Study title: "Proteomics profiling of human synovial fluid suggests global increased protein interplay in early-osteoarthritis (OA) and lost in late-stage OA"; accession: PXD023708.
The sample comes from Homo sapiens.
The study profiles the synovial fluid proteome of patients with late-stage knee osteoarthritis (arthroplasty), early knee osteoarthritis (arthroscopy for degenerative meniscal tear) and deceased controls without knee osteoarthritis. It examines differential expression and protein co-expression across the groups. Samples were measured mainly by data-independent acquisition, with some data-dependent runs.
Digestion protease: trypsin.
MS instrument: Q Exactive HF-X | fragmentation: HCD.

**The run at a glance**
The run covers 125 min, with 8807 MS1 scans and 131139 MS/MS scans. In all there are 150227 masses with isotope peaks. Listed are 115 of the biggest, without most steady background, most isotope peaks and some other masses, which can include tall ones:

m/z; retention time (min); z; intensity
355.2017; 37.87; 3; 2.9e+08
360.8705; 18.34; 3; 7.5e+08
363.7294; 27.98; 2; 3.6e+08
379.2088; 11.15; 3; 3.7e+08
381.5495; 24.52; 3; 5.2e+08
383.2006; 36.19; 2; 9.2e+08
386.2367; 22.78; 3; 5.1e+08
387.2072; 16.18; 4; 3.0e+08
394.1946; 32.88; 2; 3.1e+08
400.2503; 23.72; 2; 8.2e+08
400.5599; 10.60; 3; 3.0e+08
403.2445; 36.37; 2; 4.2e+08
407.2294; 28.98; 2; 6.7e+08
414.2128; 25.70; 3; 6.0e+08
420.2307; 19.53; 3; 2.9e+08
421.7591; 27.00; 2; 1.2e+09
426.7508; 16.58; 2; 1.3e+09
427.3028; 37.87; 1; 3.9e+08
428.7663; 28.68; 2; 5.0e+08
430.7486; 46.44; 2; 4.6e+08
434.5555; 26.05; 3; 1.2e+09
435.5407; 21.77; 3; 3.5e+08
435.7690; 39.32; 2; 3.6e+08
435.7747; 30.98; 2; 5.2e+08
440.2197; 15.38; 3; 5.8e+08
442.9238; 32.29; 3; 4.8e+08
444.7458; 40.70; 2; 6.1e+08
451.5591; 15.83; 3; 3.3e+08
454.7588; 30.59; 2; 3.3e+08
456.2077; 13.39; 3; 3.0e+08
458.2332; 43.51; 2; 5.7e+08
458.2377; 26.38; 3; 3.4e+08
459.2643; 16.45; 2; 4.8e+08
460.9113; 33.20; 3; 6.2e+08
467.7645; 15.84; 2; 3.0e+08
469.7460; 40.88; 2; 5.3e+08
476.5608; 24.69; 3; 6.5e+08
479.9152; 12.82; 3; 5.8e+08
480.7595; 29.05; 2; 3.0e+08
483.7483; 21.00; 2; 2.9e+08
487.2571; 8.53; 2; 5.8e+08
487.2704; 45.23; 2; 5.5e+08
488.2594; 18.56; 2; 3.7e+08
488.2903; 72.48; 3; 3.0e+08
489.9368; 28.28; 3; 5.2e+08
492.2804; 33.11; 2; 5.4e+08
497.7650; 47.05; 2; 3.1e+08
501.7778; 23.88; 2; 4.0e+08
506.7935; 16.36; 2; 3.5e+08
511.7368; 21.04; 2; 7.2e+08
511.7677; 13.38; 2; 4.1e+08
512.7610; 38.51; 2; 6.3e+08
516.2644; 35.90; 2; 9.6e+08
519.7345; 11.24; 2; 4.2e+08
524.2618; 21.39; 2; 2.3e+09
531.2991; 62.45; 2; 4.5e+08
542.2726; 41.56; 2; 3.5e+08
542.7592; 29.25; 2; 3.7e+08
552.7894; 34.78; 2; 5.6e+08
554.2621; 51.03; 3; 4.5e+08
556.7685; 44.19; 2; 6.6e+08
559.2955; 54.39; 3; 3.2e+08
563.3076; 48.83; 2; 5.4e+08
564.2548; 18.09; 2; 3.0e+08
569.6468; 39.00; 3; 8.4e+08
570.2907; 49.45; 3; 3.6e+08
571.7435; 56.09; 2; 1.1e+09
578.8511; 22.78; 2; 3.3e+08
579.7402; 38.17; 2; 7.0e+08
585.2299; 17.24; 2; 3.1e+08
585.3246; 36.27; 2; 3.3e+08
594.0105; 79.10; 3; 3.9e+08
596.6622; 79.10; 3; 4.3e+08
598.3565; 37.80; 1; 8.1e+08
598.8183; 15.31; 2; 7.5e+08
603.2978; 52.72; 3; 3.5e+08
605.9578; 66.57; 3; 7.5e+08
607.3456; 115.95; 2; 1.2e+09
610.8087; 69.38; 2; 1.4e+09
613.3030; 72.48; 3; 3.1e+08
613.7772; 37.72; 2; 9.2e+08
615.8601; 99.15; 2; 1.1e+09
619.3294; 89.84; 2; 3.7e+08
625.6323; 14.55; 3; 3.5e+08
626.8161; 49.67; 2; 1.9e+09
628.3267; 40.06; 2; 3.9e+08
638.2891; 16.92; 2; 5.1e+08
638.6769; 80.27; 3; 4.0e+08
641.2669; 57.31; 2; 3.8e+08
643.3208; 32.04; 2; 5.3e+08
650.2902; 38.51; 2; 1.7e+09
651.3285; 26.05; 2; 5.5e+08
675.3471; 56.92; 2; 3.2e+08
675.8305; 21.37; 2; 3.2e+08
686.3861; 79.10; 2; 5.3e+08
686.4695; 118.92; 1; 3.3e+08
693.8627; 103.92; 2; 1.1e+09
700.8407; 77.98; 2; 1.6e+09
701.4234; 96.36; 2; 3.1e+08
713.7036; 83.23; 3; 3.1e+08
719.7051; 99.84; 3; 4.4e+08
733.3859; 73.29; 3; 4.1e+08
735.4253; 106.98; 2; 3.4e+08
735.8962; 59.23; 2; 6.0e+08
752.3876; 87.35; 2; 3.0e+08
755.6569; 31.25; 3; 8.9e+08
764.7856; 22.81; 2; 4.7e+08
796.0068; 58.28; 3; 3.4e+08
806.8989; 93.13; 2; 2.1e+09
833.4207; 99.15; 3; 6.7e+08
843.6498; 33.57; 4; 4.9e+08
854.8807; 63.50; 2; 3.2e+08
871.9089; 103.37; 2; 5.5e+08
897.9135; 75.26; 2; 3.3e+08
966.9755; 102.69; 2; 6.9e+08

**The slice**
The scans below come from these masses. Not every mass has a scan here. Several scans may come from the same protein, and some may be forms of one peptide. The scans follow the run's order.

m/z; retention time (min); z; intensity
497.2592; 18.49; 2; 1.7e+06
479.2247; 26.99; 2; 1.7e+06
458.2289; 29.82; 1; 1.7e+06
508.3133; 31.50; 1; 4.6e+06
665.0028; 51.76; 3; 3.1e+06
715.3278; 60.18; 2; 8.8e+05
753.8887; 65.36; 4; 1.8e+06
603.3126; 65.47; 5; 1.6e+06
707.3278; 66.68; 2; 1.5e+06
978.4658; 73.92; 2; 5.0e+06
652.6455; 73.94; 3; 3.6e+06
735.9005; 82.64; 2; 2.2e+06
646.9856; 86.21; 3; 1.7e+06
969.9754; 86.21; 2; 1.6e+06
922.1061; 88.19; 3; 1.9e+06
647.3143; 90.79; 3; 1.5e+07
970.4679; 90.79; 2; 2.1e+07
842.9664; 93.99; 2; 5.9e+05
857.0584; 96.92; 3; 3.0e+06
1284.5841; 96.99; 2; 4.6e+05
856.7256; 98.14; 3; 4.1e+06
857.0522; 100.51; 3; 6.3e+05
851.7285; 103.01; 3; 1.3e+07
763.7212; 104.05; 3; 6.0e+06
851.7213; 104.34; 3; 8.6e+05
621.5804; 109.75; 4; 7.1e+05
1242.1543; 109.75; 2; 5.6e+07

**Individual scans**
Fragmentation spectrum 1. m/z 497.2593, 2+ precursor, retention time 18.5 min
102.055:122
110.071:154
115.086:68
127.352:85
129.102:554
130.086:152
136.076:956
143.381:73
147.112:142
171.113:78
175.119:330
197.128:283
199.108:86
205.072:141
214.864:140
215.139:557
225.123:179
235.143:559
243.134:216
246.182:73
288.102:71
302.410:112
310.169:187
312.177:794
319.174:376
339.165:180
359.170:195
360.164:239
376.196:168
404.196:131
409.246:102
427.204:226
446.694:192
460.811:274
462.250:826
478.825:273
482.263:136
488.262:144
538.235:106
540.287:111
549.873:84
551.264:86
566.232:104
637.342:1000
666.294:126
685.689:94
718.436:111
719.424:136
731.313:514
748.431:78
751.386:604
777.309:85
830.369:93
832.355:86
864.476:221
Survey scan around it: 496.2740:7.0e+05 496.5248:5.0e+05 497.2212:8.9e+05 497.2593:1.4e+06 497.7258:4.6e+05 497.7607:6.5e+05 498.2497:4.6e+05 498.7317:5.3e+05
Rank 1: ELNPLDHR - high
Protein: Complement C4-B (C4B, P0C0L5) (or a close relative)
Annotated peaks: 175.119 -> y1+, 312.177 -> y2+, 427.204 -> y3+, 540.287 -> y4+, 637.342 -> y5+, 319.174 -> y5++, 751.386 -> y6+, 376.196 -> y6++, 864.476 -> y7+, 243.134 -> b2+, 310.169 -> y5-H2O++, 225.123 -> b2-H2O+, 339.165 -> b3-H2O+, 102.055 -> a1+, 215.139 -> a2+, 488.262 -> parent-H2O++, 110.071 -> immonium H

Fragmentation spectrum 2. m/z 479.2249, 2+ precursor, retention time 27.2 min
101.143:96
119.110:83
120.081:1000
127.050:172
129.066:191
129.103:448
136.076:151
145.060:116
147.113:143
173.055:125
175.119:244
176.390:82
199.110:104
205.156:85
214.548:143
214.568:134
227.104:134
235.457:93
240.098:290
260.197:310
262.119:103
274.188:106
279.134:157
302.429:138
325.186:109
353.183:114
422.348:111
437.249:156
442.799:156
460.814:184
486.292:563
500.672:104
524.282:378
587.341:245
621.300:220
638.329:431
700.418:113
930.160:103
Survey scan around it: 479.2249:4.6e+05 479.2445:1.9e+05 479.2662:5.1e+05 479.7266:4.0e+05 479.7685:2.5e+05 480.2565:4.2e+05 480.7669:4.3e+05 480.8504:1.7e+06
Rank 1: GDFNSYVR - high
Protein: Complement C4-B (C4B, P0C0L5) (or a close relative)
Annotated peaks: 175.119 -> y1+, 274.188 -> y2+, 437.249 -> y3+, 524.282 -> y4+, 638.329 -> y5+, 173.055 -> b2+, 621.300 -> y5-NH3+, 145.060 -> a2+, 120.081 -> immonium F, 136.076 -> immonium Y

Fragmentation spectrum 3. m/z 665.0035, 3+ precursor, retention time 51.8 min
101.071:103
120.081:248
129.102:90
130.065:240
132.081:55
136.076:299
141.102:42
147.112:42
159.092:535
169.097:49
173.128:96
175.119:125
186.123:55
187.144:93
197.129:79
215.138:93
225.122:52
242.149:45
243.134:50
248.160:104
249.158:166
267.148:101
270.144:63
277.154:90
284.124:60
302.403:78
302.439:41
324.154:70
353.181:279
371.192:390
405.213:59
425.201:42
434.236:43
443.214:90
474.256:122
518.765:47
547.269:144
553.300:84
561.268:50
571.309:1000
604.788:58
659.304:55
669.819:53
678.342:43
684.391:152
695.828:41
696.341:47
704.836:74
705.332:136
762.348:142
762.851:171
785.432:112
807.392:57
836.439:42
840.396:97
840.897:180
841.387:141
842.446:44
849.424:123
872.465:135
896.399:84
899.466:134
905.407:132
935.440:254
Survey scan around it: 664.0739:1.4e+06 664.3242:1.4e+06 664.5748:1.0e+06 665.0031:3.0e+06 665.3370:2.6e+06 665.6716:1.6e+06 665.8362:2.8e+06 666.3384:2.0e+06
Rank 1: YLDK[Carbamidomethyl]TEQWSTLPPETK - medium; YLD[Carbamidomethyl]KTEQWSTLPPETK - very low
The peaks do not settle the modification site.
Protein: Complement C4-B (C4B, P0C0L5) (or a close relative), if the peptide is right
Annotated peaks for the first candidate: 147.112 -> y1+, 248.160 -> y2+, 474.256 -> y4+, 571.309 -> y5+, 684.391 -> y6+, 785.432 -> y7+, 872.465 -> y8+, 277.154 -> b2+, 678.342 -> b5+, 807.392 -> b6+, 935.440 -> b7+, 561.268 -> b8++, 604.788 -> b9++, 129.102 -> y1-H2O+, 553.300 -> y5-H2O+, 249.158 -> a2+, 187.144 -> internal-TL-CO, 197.129 -> internal-TL-H2O, 215.138 -> internal-TL, 324.154 -> internal-PPE, 425.201 -> internal-PPET, 101.071 -> immonium Q, 136.076 -> immonium Y, 159.092 -> immonium W

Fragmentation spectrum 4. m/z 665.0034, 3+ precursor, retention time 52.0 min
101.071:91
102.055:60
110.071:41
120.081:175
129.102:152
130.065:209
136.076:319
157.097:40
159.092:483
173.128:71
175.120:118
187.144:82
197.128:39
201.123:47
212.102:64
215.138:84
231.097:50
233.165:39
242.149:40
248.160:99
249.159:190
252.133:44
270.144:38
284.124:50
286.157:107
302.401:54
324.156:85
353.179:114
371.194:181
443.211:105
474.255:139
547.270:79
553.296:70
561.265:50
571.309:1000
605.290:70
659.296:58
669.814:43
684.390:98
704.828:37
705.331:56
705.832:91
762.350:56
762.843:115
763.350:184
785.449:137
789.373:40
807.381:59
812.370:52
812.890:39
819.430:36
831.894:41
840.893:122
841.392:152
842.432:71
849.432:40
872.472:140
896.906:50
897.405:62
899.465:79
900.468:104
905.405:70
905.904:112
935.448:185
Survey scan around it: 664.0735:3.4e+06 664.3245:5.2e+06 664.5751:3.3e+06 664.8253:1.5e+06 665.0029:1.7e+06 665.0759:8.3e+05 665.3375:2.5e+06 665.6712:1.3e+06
Rank 1: YLDK[Carbamidomethyl]TEQWSTLPPETK - low; [Carbamidomethyl]-YLDKTEQWSTLPPETK - very low; YLDKTE[Carbamidomethyl]QWSTLPPETK - very low
The peaks do not settle the modification site.
Protein: Complement C4-B (C4B, P0C0L5) (or a close relative), if the peptide is right
Annotated peaks for the first candidate: 248.160 -> y2+, 474.255 -> y4+, 571.309 -> y5+, 286.157 -> y5++, 684.390 -> y6+, 872.472 -> y8+, 807.381 -> b6+, 935.448 -> b7+, 561.265 -> b8++, 129.102 -> y1-H2O+, 553.296 -> y5-H2O+, 789.373 -> b6-H2O+, 249.159 -> a2+, 187.144 -> internal-TL-CO, 197.128 -> internal-TL-H2O, 215.138 -> internal-TL, 231.097 -> internal-TE, 324.156 -> internal-PPE, 101.071 -> immonium Q, 102.055 -> immonium E, 136.076 -> immonium Y, 159.092 -> immonium W

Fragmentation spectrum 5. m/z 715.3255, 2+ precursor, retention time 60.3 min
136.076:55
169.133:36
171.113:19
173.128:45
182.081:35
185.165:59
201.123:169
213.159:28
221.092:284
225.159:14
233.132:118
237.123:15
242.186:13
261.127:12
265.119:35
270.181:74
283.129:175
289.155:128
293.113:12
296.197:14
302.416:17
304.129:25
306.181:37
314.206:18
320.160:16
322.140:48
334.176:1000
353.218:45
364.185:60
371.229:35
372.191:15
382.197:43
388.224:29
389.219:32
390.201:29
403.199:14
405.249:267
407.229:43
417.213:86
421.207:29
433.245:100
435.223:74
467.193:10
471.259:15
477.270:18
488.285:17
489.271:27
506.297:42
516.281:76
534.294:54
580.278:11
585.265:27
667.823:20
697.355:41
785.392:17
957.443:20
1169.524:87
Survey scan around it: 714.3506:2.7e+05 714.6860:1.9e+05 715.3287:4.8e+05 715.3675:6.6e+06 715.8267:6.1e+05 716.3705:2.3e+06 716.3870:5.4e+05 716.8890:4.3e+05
Rank 1: M[Oxidation]IPDGDFNSYVR - very low
Protein: Complement C4-B (C4B, P0C0L5) (or a close relative), if the peptide is right
Annotated peaks: 785.392 -> y6+, 957.443 -> y8+, 1169.524 -> y10+, 585.265 -> y10++, 261.127 -> b2+, 233.132 -> a2+, 136.076 -> immonium Y

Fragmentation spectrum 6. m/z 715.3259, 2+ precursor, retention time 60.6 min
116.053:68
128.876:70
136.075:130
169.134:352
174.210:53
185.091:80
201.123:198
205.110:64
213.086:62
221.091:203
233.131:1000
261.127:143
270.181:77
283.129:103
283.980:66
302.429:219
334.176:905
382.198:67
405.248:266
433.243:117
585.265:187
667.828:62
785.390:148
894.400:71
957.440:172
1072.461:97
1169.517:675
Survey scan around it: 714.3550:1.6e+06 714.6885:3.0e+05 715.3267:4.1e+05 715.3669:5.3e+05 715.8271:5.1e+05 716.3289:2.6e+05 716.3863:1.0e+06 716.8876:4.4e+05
Rank 1: M[Oxidation]IPDGDFNSYVR - fairly high
Protein: Complement C4-B (C4B, P0C0L5) (or a close relative)
Annotated peaks: 785.390 -> y6+, 957.440 -> y8+, 1072.461 -> y9+, 1169.517 -> y10+, 585.265 -> y10++, 261.127 -> b2+, 233.131 -> a2+, 185.091 -> internal-PD-CO, 213.086 -> internal-PD, 136.075 -> immonium Y

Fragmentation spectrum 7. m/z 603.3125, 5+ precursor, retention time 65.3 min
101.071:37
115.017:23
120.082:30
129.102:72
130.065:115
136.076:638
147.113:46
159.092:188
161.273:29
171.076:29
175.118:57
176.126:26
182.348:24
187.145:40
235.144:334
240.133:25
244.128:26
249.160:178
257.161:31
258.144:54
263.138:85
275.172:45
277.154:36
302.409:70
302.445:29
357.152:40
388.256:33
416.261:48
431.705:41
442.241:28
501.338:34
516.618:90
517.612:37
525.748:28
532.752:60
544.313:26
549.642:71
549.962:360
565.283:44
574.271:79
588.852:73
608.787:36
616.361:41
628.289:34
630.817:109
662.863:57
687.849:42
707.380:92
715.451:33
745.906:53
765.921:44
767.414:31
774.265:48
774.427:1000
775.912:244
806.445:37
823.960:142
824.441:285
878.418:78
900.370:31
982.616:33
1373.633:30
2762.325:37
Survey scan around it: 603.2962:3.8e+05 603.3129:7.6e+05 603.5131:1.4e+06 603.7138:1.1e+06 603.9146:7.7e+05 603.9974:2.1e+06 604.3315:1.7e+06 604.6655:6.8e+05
Rank 1: YLDKTEQWSTLPPETK[Carbamidomethyl]DHAVDLIQK - very low; YLDKTEQWSTLPPETKDH[Carbamidomethyl]AVDLIQK - very low
The peaks do not settle the modification site.
Protein: Complement C4-B (C4B, P0C0L5) (or a close relative), if the peptide is right
Annotated peaks for the first candidate: 147.113 -> y1+, 275.172 -> y2+, 388.256 -> y3+, 501.338 -> y4+, 616.361 -> y5+, 662.863 -> y11++, 442.241 -> y11+++, 775.912 -> y13++, 517.612 -> y13+++, 824.441 -> y14++, 549.962 -> y14+++, 277.154 -> b2+, 878.418 -> b7+, 532.752 -> b8++, 129.102 -> y1-H2O+, 257.161 -> y2-H2O+, 258.144 -> y2-NH3+, 249.160 -> a2+, 244.128 -> internal-DK, 628.289 -> internal-PETK[Carbamidomethyl]D, 101.071 -> immonium Q, 136.076 -> immonium Y, 159.092 -> immonium W

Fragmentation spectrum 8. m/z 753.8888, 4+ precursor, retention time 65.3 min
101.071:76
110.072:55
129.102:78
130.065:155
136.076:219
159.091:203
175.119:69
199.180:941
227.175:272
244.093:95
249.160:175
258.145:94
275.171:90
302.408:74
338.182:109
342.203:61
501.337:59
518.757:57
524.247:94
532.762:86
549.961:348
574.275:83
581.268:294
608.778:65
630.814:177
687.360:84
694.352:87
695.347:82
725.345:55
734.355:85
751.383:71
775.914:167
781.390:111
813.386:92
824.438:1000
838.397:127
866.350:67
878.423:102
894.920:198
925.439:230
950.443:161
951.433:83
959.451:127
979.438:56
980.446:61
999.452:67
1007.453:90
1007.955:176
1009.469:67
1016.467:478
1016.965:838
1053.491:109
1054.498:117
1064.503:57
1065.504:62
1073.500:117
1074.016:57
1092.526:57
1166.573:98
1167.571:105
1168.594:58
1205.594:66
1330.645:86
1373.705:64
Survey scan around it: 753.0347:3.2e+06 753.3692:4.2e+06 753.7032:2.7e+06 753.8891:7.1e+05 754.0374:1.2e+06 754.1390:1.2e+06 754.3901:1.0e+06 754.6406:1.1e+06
Rank 1: YLDKTEQWSTLPPETK[Carbamidomethyl]DHAVDLIQK - very low; YLDKTEQWSTLPPETKDH[Carbamidomethyl]AVDLIQK - very low
The peaks do not settle the modification site.
Protein: Complement C4-B (C4B, P0C0L5) (or a close relative), if the peptide is right
Annotated peaks for the first candidate: 275.171 -> y2+, 501.337 -> y4+, 775.914 -> y13++, 824.438 -> y14++, 549.961 -> y14+++, 878.423 -> b7+, 1064.503 -> b8+, 129.102 -> y1-H2O+, 258.145 -> y2-NH3+, 524.247 -> b8-NH3++, 249.160 -> a2+, 342.203 -> internal-DLI, 725.345 -> internal-PPETK[Carbamidomethyl]D, 101.071 -> immonium Q, 110.072 -> immonium H, 136.076 -> immonium Y, 159.091 -> immonium W, 1065.504 -> b8+ M+1

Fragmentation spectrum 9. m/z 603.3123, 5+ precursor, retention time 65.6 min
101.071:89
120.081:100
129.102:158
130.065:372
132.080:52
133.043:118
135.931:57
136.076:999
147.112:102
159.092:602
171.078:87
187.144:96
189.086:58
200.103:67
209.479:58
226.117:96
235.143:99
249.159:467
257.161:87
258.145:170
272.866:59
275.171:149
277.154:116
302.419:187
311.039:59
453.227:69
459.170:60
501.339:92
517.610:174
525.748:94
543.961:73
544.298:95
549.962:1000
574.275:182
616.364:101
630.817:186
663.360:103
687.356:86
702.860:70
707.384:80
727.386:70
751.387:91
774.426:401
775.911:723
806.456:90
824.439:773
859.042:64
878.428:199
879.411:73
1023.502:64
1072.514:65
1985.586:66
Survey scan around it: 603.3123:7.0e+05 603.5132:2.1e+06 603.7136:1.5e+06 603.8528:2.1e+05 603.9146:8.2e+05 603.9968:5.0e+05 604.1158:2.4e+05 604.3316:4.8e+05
Rank 1: YLDKTEQWSTLPPETK[Carbamidomethyl]DHAVDLIQK - very low; YLDKTEQWSTLPPETKDH[Carbamidomethyl]AVDLIQK - very low
The peaks do not settle the modification site.
Protein: Complement C4-B (C4B, P0C0L5) (or a close relative), if the peptide is right
Annotated peaks for the first candidate: 147.112 -> y1+, 275.171 -> y2+, 501.339 -> y4+, 616.364 -> y5+, 727.386 -> y12++, 775.911 -> y13++, 517.610 -> y13+++, 824.439 -> y14++, 549.962 -> y14+++, 277.154 -> b2+, 878.428 -> b7+, 129.102 -> y1-H2O+, 257.161 -> y2-H2O+, 258.145 -> y2-NH3+, 249.159 -> a2+, 171.078 -> internal-ST-H2O, 189.086 -> internal-ST, 101.071 -> immonium Q, 136.076 -> immonium Y, 159.092 -> immonium W

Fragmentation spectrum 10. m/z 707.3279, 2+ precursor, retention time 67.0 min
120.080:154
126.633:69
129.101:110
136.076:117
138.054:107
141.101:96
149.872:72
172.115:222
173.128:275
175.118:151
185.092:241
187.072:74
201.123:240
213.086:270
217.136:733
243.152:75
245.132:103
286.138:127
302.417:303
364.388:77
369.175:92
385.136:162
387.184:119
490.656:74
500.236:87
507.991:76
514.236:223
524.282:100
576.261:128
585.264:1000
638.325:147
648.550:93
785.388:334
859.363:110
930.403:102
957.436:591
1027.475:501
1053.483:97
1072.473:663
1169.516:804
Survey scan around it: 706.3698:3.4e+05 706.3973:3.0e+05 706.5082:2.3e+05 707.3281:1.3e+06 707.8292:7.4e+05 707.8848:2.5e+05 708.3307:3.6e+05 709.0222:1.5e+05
Relative to scan 6, this peptide measures about 16.00 Da lighter. Shared peaks include scan 6's y6+, y8+, y9+, y10+ and y10++. Shifted by that mass: scan 6's b2+ to 245.132.
Rank 1: MIPDGDFNSYVR - high
Protein: Complement C4-B (C4B, P0C0L5) (or a close relative)
Annotated peaks: 175.118 -> y1+, 524.282 -> y4+, 638.325 -> y5+, 785.388 -> y6+, 957.436 -> y8+, 1072.473 -> y9+, 1169.516 -> y10+, 585.264 -> y10++, 245.132 -> b2+, 514.236 -> b5+, 576.261 -> y10-H2O++, 217.136 -> a2+, 185.092 -> internal-PD-CO, 213.086 -> internal-PD, 385.136 -> internal-PDGD, 120.080 -> immonium F, 136.076 -> immonium Y

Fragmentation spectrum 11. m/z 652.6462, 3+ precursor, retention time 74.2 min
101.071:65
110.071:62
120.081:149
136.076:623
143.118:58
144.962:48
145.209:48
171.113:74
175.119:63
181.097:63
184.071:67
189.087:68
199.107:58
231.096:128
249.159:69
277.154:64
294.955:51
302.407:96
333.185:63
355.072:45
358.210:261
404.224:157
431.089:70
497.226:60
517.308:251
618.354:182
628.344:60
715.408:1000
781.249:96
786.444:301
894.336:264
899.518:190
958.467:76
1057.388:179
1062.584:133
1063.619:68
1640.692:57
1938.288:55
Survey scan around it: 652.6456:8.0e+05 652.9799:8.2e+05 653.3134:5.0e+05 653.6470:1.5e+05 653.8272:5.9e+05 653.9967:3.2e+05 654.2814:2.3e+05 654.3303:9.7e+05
Rank 1: GC[Carbamidomethyl]GEQ[Deamidated]TM[Oxidation]IYLAPTLAASR - fairly high
Protein: Complement C4-B (C4B, P0C0L5) (or a close relative)
Annotated peaks: 175.119 -> y1+, 333.185 -> y3+, 404.224 -> y4+, 517.308 -> y5+, 618.354 -> y6+, 715.408 -> y7+, 358.210 -> y7++, 786.444 -> y8+, 899.518 -> y9+, 1062.584 -> y10+, 781.249 -> b7+, 894.336 -> b8+, 1057.388 -> b9+, 171.113 -> internal-PT-CO, 181.097 -> internal-PT-H2O, 199.107 -> internal-PT, 231.096 -> internal-Q[Deamidated]T, 249.159 -> internal-IY-CO, 277.154 -> internal-IY, 136.076 -> immonium Y

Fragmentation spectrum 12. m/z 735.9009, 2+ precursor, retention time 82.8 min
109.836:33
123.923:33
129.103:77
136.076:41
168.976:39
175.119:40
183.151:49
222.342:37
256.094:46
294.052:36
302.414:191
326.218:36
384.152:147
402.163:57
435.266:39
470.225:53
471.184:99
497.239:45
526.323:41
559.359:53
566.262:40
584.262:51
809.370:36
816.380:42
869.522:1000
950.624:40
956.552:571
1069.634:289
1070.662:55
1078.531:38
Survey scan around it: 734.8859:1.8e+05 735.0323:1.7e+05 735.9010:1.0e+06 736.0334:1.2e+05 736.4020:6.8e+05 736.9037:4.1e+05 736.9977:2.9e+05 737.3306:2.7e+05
Rank 1: GSEGALSPGGVASLLR - fairly high
Protein: Complement C4-B (C4B, P0C0L5) (or a close relative)
Annotated peaks: 175.119 -> y1+, 559.359 -> y5+, 869.522 -> y9+, 435.266 -> y9++, 956.552 -> y10+, 1069.634 -> y11+, 402.163 -> b5+, 526.323 -> y11-H2O++, 256.094 -> b3-H2O+, 384.152 -> b5-H2O+, 497.239 -> b6-H2O+, 584.262 -> b7-H2O+

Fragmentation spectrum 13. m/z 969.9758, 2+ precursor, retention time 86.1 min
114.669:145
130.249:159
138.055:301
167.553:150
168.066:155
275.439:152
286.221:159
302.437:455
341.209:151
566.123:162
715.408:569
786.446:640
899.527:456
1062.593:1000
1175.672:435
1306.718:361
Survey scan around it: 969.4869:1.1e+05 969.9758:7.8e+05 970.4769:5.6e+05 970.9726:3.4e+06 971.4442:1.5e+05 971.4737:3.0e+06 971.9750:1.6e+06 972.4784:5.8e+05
Relative to scan 11, the neutral mass is about 16.98 Da lighter. Recurring here: scan 11's y7+, y8+, y9+ and y10+.
Rank 1: GC[Carbamidomethyl]GEQTMIYLAPTLAASR - fairly high
Protein: Complement C4-B (C4B, P0C0L5) (or a close relative)
Annotated peaks: 715.408 -> y7+, 786.446 -> y8+, 899.527 -> y9+, 1062.593 -> y10+, 1175.672 -> y11+, 1306.718 -> y12+

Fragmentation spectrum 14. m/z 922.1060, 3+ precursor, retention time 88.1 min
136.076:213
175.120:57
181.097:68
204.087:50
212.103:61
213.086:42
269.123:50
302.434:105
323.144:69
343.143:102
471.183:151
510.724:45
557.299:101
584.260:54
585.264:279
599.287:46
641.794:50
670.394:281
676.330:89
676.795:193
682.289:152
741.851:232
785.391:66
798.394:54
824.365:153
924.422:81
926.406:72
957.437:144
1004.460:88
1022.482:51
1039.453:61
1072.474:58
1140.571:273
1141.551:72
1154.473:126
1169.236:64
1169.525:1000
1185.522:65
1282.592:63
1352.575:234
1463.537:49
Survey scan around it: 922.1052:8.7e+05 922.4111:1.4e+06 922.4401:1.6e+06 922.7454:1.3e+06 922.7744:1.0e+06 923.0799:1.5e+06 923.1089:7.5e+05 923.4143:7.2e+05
Against scan 10, the neutral mass is about 1350.65 Da heavier. Shared peaks include scan 10's y1+, y6+, y8+, y9+, y10+ and y10++.
Rank 1: GRTLEIPGNSDPNMIPDGDFNSYVR - fairly high
Protein: Complement C4-B (C4B, P0C0L5) (or a close relative)
Annotated peaks: 175.120 -> y1+, 785.391 -> y6+, 957.437 -> y8+, 1072.474 -> y9+, 1169.525 -> y10+, 585.264 -> y10++, 1282.592 -> y11+, 641.794 -> y11++, 557.299 -> b5+, 670.394 -> b6+, 1140.571 -> b11+, 676.330 -> b13++, 741.851 -> b14++, 798.394 -> b15++, 1039.453 -> y19-NH3++, 924.422 -> b18-NH3++, 212.103 -> internal-PN, 213.086 -> internal-DP, 269.123 -> internal-PGN, 343.143 -> internal-PNM, 471.183 -> internal-PGNSD, 136.076 -> immonium Y

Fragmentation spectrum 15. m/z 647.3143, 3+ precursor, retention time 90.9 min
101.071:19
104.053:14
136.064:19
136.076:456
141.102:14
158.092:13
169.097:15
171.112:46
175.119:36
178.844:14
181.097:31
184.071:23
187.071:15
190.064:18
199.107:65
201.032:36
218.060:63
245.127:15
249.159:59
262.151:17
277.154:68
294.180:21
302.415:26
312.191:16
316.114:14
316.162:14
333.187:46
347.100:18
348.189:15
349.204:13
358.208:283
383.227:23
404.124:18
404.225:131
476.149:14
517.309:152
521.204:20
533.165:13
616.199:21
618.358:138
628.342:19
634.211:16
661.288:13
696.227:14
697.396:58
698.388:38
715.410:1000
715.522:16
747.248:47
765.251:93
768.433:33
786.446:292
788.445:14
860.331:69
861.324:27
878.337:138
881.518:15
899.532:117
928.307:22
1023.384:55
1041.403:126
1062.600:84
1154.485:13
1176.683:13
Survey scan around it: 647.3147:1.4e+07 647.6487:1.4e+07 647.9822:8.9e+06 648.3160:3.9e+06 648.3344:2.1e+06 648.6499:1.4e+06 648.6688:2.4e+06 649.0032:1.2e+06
Compared with scan 13, the neutral mass is about 0.98 Da heavier. Shared peaks include scan 13's y7+, y8+, y9+ and y10+.
Rank 1: GC[Carbamidomethyl]GEQ[Deamidated]TMIYLAPTLAASR - high
Protein: Complement C4-B (C4B, P0C0L5) (or a close relative)
Annotated peaks: 175.119 -> y1+, 262.151 -> y2+, 333.187 -> y3+, 404.225 -> y4+, 517.309 -> y5+, 618.358 -> y6+, 715.410 -> y7+, 358.208 -> y7++, 786.446 -> y8+, 899.532 -> y9+, 1062.600 -> y10+, 218.060 -> b2+, 404.124 -> b4+, 533.165 -> b5+, 634.211 -> b6+, 765.251 -> b7+, 878.337 -> b8+, 1041.403 -> b9+, 1154.485 -> b10+, 158.092 -> y1-NH3+, 245.127 -> y2-NH3+, 316.162 -> y3-NH3+, 697.396 -> y7-H2O+, 698.388 -> y7-NH3+, 349.204 -> y7-H2O++, 768.433 -> y8-H2O+, 881.518 -> y9-H2O+, 616.199 -> b6-H2O+, 747.248 -> b7-H2O+, 860.331 -> b8-H2O+, 1023.384 -> b9-H2O+, 190.064 -> a2+, 141.102 -> internal-AP-CO, 169.097 -> internal-AP, 171.112 -> internal-PT-CO, 181.097 -> internal-PT-H2O, 187.071 -> internal-GE, 199.107 -> internal-PT, 249.159 -> internal-IY-CO, 277.154 -> internal-IY, 294.180 -> internal-PTL-H2O, 312.191 -> internal-PTL, 316.114 -> internal-GEQ[Deamidated], 347.100 -> internal-C[Carbamidomethyl]GE, 348.189 -> internal-YLA, 383.227 -> internal-LAPT, 104.053 -> immonium M, 136.076 -> immonium Y

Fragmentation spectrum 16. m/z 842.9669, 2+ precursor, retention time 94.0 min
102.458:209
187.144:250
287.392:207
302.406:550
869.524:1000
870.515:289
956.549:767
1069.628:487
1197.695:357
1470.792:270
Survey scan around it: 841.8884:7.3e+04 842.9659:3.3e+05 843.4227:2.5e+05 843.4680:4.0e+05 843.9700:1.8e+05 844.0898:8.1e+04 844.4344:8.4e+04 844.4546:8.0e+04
Against scan 12, the neutral mass is about 214.13 Da heavier. Recurring here: scan 12's y9+, y10+ and y11+.
Rank 1: TLGSEGALSPGGVASLLR - fairly high
Protein: Complement C4-B (C4B, P0C0L5) (or a close relative)
Annotated peaks: 869.524 -> y9+, 956.549 -> y10+, 1069.628 -> y11+, 1197.695 -> y13+, 1470.792 -> y16+, 187.144 -> a2+

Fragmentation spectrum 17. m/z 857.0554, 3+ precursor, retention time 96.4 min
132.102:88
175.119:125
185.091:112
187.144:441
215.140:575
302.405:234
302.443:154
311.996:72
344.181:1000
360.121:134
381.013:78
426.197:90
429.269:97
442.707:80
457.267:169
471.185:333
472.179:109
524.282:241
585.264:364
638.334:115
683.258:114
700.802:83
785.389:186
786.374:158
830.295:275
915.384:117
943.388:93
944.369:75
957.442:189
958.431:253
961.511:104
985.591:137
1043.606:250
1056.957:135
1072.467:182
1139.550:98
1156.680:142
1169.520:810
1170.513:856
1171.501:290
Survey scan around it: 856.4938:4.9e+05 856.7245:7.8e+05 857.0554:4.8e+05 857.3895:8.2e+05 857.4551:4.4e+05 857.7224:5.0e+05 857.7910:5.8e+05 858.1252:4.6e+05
Rank 1: TLEIPGN[Deamidated]SDPN[Deamidated]M[Oxidation]IPDGDFNSYVR - very low; TLEIP[Oxidation]GN[Deamidated]SDPN[Deamidated]MIPDGDFNSYVR - very low; TLEIPGNSDPN[Deamidated]M[Oxidation]IPDGDFNSYVR at M+1 - very low; TLEIPGN[Deamidated]SDPNM[Oxidation]IPDGDFNSYVR at M+1 - very low
Protein: Complement C4-B (C4B, P0C0L5) (or a close relative)
Annotated peaks for the first candidate: 175.119 -> y1+, 524.282 -> y4+, 785.389 -> y6+, 957.442 -> y8+, 1072.467 -> y9+, 1169.520 -> y10+, 585.264 -> y10++, 215.140 -> b2+, 344.181 -> b3+, 457.267 -> b4+, 187.144 -> a2+, 429.269 -> a4+, 360.121 -> internal-PN[Deamidated]M[Oxidation], 1170.513 -> y10+ M+1

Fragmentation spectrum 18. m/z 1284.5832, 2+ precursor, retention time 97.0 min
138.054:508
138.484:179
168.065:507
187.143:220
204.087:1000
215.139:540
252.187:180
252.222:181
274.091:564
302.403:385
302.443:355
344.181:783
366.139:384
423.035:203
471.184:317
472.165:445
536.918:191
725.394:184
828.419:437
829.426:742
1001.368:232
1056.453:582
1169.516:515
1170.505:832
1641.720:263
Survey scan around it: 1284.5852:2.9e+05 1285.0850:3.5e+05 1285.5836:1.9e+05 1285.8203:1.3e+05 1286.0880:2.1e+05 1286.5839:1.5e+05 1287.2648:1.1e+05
Rank 1: TLEIPGNSDPN[Deamidated]M[Oxidation]IPDGDFNSYVR - low; TLEIPGNSDPNM[Oxidation]IPDGDFN[Deamidated]SYVR - very low
The peaks do not settle the modification site.
Protein: Complement C4-B (C4B, P0C0L5) (or a close relative), if the peptide is right
Annotated peaks for the first candidate: 1169.516 -> y10+, 1641.720 -> y14+, 1056.453 -> y19++, 215.139 -> b2+, 344.181 -> b3+, 187.143 -> a2+, 471.184 -> internal-PGNSD

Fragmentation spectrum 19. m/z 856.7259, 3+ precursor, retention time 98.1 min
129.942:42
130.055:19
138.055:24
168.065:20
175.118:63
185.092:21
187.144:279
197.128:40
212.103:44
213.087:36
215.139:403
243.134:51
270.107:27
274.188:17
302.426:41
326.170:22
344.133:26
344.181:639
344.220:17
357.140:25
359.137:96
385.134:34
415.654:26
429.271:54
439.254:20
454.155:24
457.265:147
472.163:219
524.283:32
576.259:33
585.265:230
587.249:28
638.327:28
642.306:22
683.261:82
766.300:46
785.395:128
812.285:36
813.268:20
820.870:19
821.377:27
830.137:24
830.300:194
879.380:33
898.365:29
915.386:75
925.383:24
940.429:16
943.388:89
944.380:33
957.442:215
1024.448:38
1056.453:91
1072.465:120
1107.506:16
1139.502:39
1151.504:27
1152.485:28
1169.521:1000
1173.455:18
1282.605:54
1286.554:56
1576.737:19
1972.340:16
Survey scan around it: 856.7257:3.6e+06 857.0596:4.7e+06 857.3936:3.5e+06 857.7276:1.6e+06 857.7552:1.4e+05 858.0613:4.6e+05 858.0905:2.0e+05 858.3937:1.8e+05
Against scan 6, the neutral mass is about 1138.52 Da heavier. Recurring here: that scan's y6+, y8+, y9+, y10+ and y10++.
Rank 1: TLEIPGN[Deamidated]SDPNM[Oxidation]IPDGDFNSYVR - medium; TLEIPGNSDPN[Deamidated]M[Oxidation]IPDGDFNSYVR - very low
The peaks do not settle the modification site.
Protein: Complement C4-B (C4B, P0C0L5) (or a close relative)
Annotated peaks for the first candidate: 175.118 -> y1+, 274.188 -> y2+, 524.283 -> y4+, 638.327 -> y5+, 785.395 -> y6+, 957.442 -> y8+, 1072.465 -> y9+, 1169.521 -> y10+, 585.265 -> y10++, 1282.605 -> y11+, 820.870 -> y14++, 1056.453 -> y19++, 215.139 -> b2+, 344.181 -> b3+, 457.265 -> b4+, 1286.554 -> b12+, 1151.504 -> y10-H2O+, 1152.485 -> y10-NH3+, 576.259 -> y10-H2O++, 1576.737 -> y14-CH4SO+, 1024.448 -> y19-CH4SO++, 197.128 -> b2-H2O+, 326.170 -> b3-H2O+, 439.254 -> b4-H2O+, 187.144 -> a2+, 429.271 -> a4+, 185.092 -> internal-DP-CO, 212.103 -> internal-PN, 213.087 -> internal-DP, 243.134 -> internal-LE, 270.107 -> internal-PGN[Deamidated], 357.140 -> internal-PGN[Deamidated]S, 359.137 -> internal-PNM[Oxidation], 385.134 -> internal-PDGD, 821.377 -> y14++ M+1

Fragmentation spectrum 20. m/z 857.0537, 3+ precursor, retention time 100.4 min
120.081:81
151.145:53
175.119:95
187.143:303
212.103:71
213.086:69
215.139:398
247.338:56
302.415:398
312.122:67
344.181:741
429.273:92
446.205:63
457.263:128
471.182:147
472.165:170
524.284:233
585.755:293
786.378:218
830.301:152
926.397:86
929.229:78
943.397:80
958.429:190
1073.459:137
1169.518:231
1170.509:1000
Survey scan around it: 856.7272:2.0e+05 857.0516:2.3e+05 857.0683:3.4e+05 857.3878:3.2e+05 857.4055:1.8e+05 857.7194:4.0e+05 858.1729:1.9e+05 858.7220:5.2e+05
Rank 1: TLEIP[Oxidation]GN[Deamidated]SDPNMIPDGDFN[Deamidated]SYVR - low; TLEIPGNSDPN[Deamidated]M[Oxidation]IPDGDFN[Deamidated]SYVR - very low; TLEIPGN[Deamidated]SDPNM[Oxidation]IPDGDFN[Deamidated]SYVR - very low
The peaks do not settle the modification site.
Protein: Complement C4-B (C4B, P0C0L5) (or a close relative)
Annotated peaks for the first candidate: 175.119 -> y1+, 524.284 -> y4+, 786.378 -> y6+, 958.429 -> y8+, 1073.459 -> y9+, 1170.509 -> y10+, 585.755 -> y10++, 215.139 -> b2+, 344.181 -> b3+, 457.263 -> b4+, 926.397 -> b9-H2O+, 187.143 -> a2+, 429.273 -> a4+, 212.103 -> internal-PN, 213.086 -> internal-DP, 120.081 -> immonium F

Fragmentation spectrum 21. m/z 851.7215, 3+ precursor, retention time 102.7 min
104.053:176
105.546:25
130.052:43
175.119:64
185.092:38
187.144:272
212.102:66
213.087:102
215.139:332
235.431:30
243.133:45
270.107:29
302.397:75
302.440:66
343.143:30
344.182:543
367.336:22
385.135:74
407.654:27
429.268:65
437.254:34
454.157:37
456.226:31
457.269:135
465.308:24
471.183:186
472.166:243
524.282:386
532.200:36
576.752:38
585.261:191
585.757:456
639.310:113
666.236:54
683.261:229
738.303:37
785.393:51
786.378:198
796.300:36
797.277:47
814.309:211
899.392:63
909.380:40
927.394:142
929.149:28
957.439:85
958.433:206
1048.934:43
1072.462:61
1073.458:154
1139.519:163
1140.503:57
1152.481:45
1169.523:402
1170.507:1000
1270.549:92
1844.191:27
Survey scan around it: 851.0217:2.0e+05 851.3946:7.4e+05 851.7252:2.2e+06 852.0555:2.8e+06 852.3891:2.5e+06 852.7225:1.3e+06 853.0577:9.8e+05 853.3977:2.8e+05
Against scan 2, this peptide measures about 1595.71 Da heavier. The peaks in common include that scan's y1+, y3+ and y4+.
Rank 1: TLEIPGNSDPN[Deamidated]MIPDGDFN[Deamidated]SYVR - low; TLEIPGN[Deamidated]SDPNMIPDGDFN[Deamidated]SYVR - very low
The peaks do not settle the modification site.
Protein: Complement C4-B (C4B, P0C0L5) (or a close relative)
Annotated peaks for the first candidate: 175.119 -> y1+, 437.254 -> y3+, 524.282 -> y4+, 639.310 -> y5+, 786.378 -> y6+, 958.433 -> y8+, 1073.458 -> y9+, 1170.507 -> y10+, 585.757 -> y10++, 215.139 -> b2+, 344.182 -> b3+, 457.269 -> b4+, 1139.519 -> b11+, 1270.549 -> b12+, 576.752 -> y10-H2O++, 187.144 -> a2+, 429.268 -> a4+, 185.092 -> internal-DP-CO, 213.087 -> internal-DP, 243.133 -> internal-LE, 270.107 -> internal-PDG, 385.135 -> internal-PDGD, 471.183 -> internal-PGNSD, 532.200 -> internal-PDGDF, 104.053 -> immonium M

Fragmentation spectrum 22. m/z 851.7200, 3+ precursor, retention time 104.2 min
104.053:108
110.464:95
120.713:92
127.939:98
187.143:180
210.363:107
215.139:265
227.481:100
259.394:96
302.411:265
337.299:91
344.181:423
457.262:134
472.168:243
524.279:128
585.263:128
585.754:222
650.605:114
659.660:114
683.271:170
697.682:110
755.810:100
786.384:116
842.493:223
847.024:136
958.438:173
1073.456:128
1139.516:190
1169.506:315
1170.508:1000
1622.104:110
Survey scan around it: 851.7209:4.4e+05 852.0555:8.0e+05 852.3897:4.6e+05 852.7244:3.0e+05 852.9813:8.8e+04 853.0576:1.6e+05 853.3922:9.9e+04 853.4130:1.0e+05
Rank 1: TLEIPGNSDPN[Deamidated]MIPDGDFN[Deamidated]SYVR - low; TLEIPGN[Deamidated]SDPNMIPDGDFN[Deamidated]SYVR - very low
The peaks do not settle the modification site.
Protein: Complement C4-B (C4B, P0C0L5) (or a close relative)
Annotated peaks for the first candidate: 524.279 -> y4+, 786.384 -> y6+, 958.438 -> y8+, 1073.456 -> y9+, 1170.508 -> y10+, 585.754 -> y10++, 215.139 -> b2+, 344.181 -> b3+, 457.262 -> b4+, 1139.516 -> b11+, 187.143 -> a2+, 104.053 -> immonium M

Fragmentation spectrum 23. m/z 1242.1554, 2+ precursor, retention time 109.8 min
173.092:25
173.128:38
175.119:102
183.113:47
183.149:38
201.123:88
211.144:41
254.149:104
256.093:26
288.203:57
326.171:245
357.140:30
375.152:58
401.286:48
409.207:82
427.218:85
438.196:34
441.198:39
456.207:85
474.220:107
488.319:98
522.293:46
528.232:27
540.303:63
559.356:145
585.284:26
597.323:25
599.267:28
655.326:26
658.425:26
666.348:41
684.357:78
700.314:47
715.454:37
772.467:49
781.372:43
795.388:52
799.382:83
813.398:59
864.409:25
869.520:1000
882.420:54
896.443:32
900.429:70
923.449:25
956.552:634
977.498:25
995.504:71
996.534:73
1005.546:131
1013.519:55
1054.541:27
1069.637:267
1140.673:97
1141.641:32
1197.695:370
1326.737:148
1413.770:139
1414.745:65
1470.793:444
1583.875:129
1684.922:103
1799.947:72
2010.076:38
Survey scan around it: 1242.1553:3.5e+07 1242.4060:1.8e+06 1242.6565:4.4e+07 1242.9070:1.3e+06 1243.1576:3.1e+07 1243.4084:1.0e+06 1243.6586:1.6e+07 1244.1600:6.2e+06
Against scan 16, the neutral mass is about 798.38 Da heavier. Shared peaks include that scan's y9+, y10+, y11+, y13+ and y16+.
Rank 1: VTASDPLDTLGSEGALSPGGVASLLR - high
Protein: Complement C4-B (C4B, P0C0L5) (or a close relative)
Annotated peaks: 175.119 -> y1+, 288.203 -> y2+, 401.286 -> y3+, 488.319 -> y4+, 559.356 -> y5+, 658.425 -> y6+, 772.467 -> y8+, 869.520 -> y9+, 956.552 -> y10+, 1069.637 -> y11+, 1140.673 -> y12+, 1197.695 -> y13+, 1326.737 -> y14+, 1413.770 -> y15+, 1470.793 -> y16+, 1583.875 -> y17+, 1684.922 -> y18+, 1799.947 -> y19+, 2010.076 -> y21+, 1005.546 -> y21++, 201.123 -> b2+, 474.220 -> b5+, 684.357 -> b7+, 799.382 -> b8+, 900.429 -> b9+, 1013.519 -> b10+, 996.534 -> y21-H2O++, 1054.541 -> y22-NH3++, 183.113 -> b2-H2O+, 254.149 -> b3-H2O+, 456.207 -> b5-H2O+, 666.348 -> b7-H2O+, 781.372 -> b8-H2O+, 882.420 -> b9-H2O+, 995.504 -> b10-H2O+, 173.128 -> a2+, 173.092 -> internal-TA, 183.149 -> internal-PL-CO, 211.144 -> internal-PL, 326.171 -> internal-DPL, 375.152 -> internal-TASD, 427.218 -> internal-PLDT, 441.198 -> internal-DPLD, 540.303 -> internal-PLDTL, 597.323 -> internal-PLDTLG

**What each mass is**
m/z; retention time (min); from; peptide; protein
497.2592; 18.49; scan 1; ELNPLDHR; C4B (or a close relative)
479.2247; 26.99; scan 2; GDFNSYVR; C4B (or a close relative)
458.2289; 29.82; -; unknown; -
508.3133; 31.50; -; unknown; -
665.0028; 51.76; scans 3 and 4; YLDK[Carbamidomethyl]TEQWSTLPPETK (uncertain); C4B (or a close relative), if the peptide is right
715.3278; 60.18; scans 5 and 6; M[Oxidation]IPDGDFNSYVR; C4B (or a close relative)
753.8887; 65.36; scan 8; YLDKTEQWSTLPPETK[Carbamidomethyl]DHAVDLIQK (only a guess); C4B (or a close relative), if the peptide is right
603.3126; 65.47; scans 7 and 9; YLDKTEQWSTLPPETK[Carbamidomethyl]DHAVDLIQK (only a guess); C4B (or a close relative), if the peptide is right
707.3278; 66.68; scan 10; MIPDGDFNSYVR; C4B (or a close relative)
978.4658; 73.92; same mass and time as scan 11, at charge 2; GC[Carbamidomethyl]GEQ[Deamidated]TM[Oxidation]IYLAPTLAASR; C4B (or a close relative)
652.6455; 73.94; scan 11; GC[Carbamidomethyl]GEQ[Deamidated]TM[Oxidation]IYLAPTLAASR; C4B (or a close relative)
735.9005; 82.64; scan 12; GSEGALSPGGVASLLR; C4B (or a close relative)
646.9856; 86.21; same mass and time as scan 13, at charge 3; GC[Carbamidomethyl]GEQTMIYLAPTLAASR; C4B (or a close relative)
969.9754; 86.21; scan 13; GC[Carbamidomethyl]GEQTMIYLAPTLAASR; C4B (or a close relative)
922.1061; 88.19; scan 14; GRTLEIPGNSDPNMIPDGDFNSYVR; C4B (or a close relative)
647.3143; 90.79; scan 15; GC[Carbamidomethyl]GEQ[Deamidated]TMIYLAPTLAASR; C4B (or a close relative)
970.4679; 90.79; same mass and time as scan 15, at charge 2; GC[Carbamidomethyl]GEQ[Deamidated]TMIYLAPTLAASR; C4B (or a close relative)
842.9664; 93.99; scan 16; TLGSEGALSPGGVASLLR; C4B (or a close relative)
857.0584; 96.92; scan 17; TLEIPGN[Deamidated]SDPN[Deamidated]M[Oxidation]IPDGDFNSYVR (modification uncertain); C4B (or a close relative)
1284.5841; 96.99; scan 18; TLEIPGNSDPN[Deamidated]M[Oxidation]IPDGDFNSYVR (only a guess); C4B (or a close relative), if the peptide is right
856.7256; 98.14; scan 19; TLEIPGN[Deamidated]SDPNM[Oxidation]IPDGDFNSYVR (site uncertain); C4B (or a close relative)
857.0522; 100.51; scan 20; TLEIP[Oxidation]GN[Deamidated]SDPNMIPDGDFN[Deamidated]SYVR (site uncertain); C4B (or a close relative)
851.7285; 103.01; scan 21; TLEIPGNSDPN[Deamidated]MIPDGDFN[Deamidated]SYVR (site uncertain); C4B (or a close relative)
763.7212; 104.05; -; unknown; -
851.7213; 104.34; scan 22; TLEIPGNSDPN[Deamidated]MIPDGDFN[Deamidated]SYVR (site uncertain); C4B (or a close relative)
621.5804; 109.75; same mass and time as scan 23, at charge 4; VTASDPLDTLGSEGALSPGGVASLLR; C4B (or a close relative)
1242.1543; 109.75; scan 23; VTASDPLDTLGSEGALSPGGVASLLR; C4B (or a close relative)

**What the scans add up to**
- Scans 1, 2, 6, 10, 11, 12, 13, 14, 15, 16, 17, 19, 20, 21, 22 and 23: 9 peptides of Complement C4-B (C4B, P0C0L5). These scans cover residues 947-1005 and 1009-1026 of its 1744 residues. Each could also come from a close relative. Scans 3, 4, 5, 7, 8, 9 and 18 may belong here too.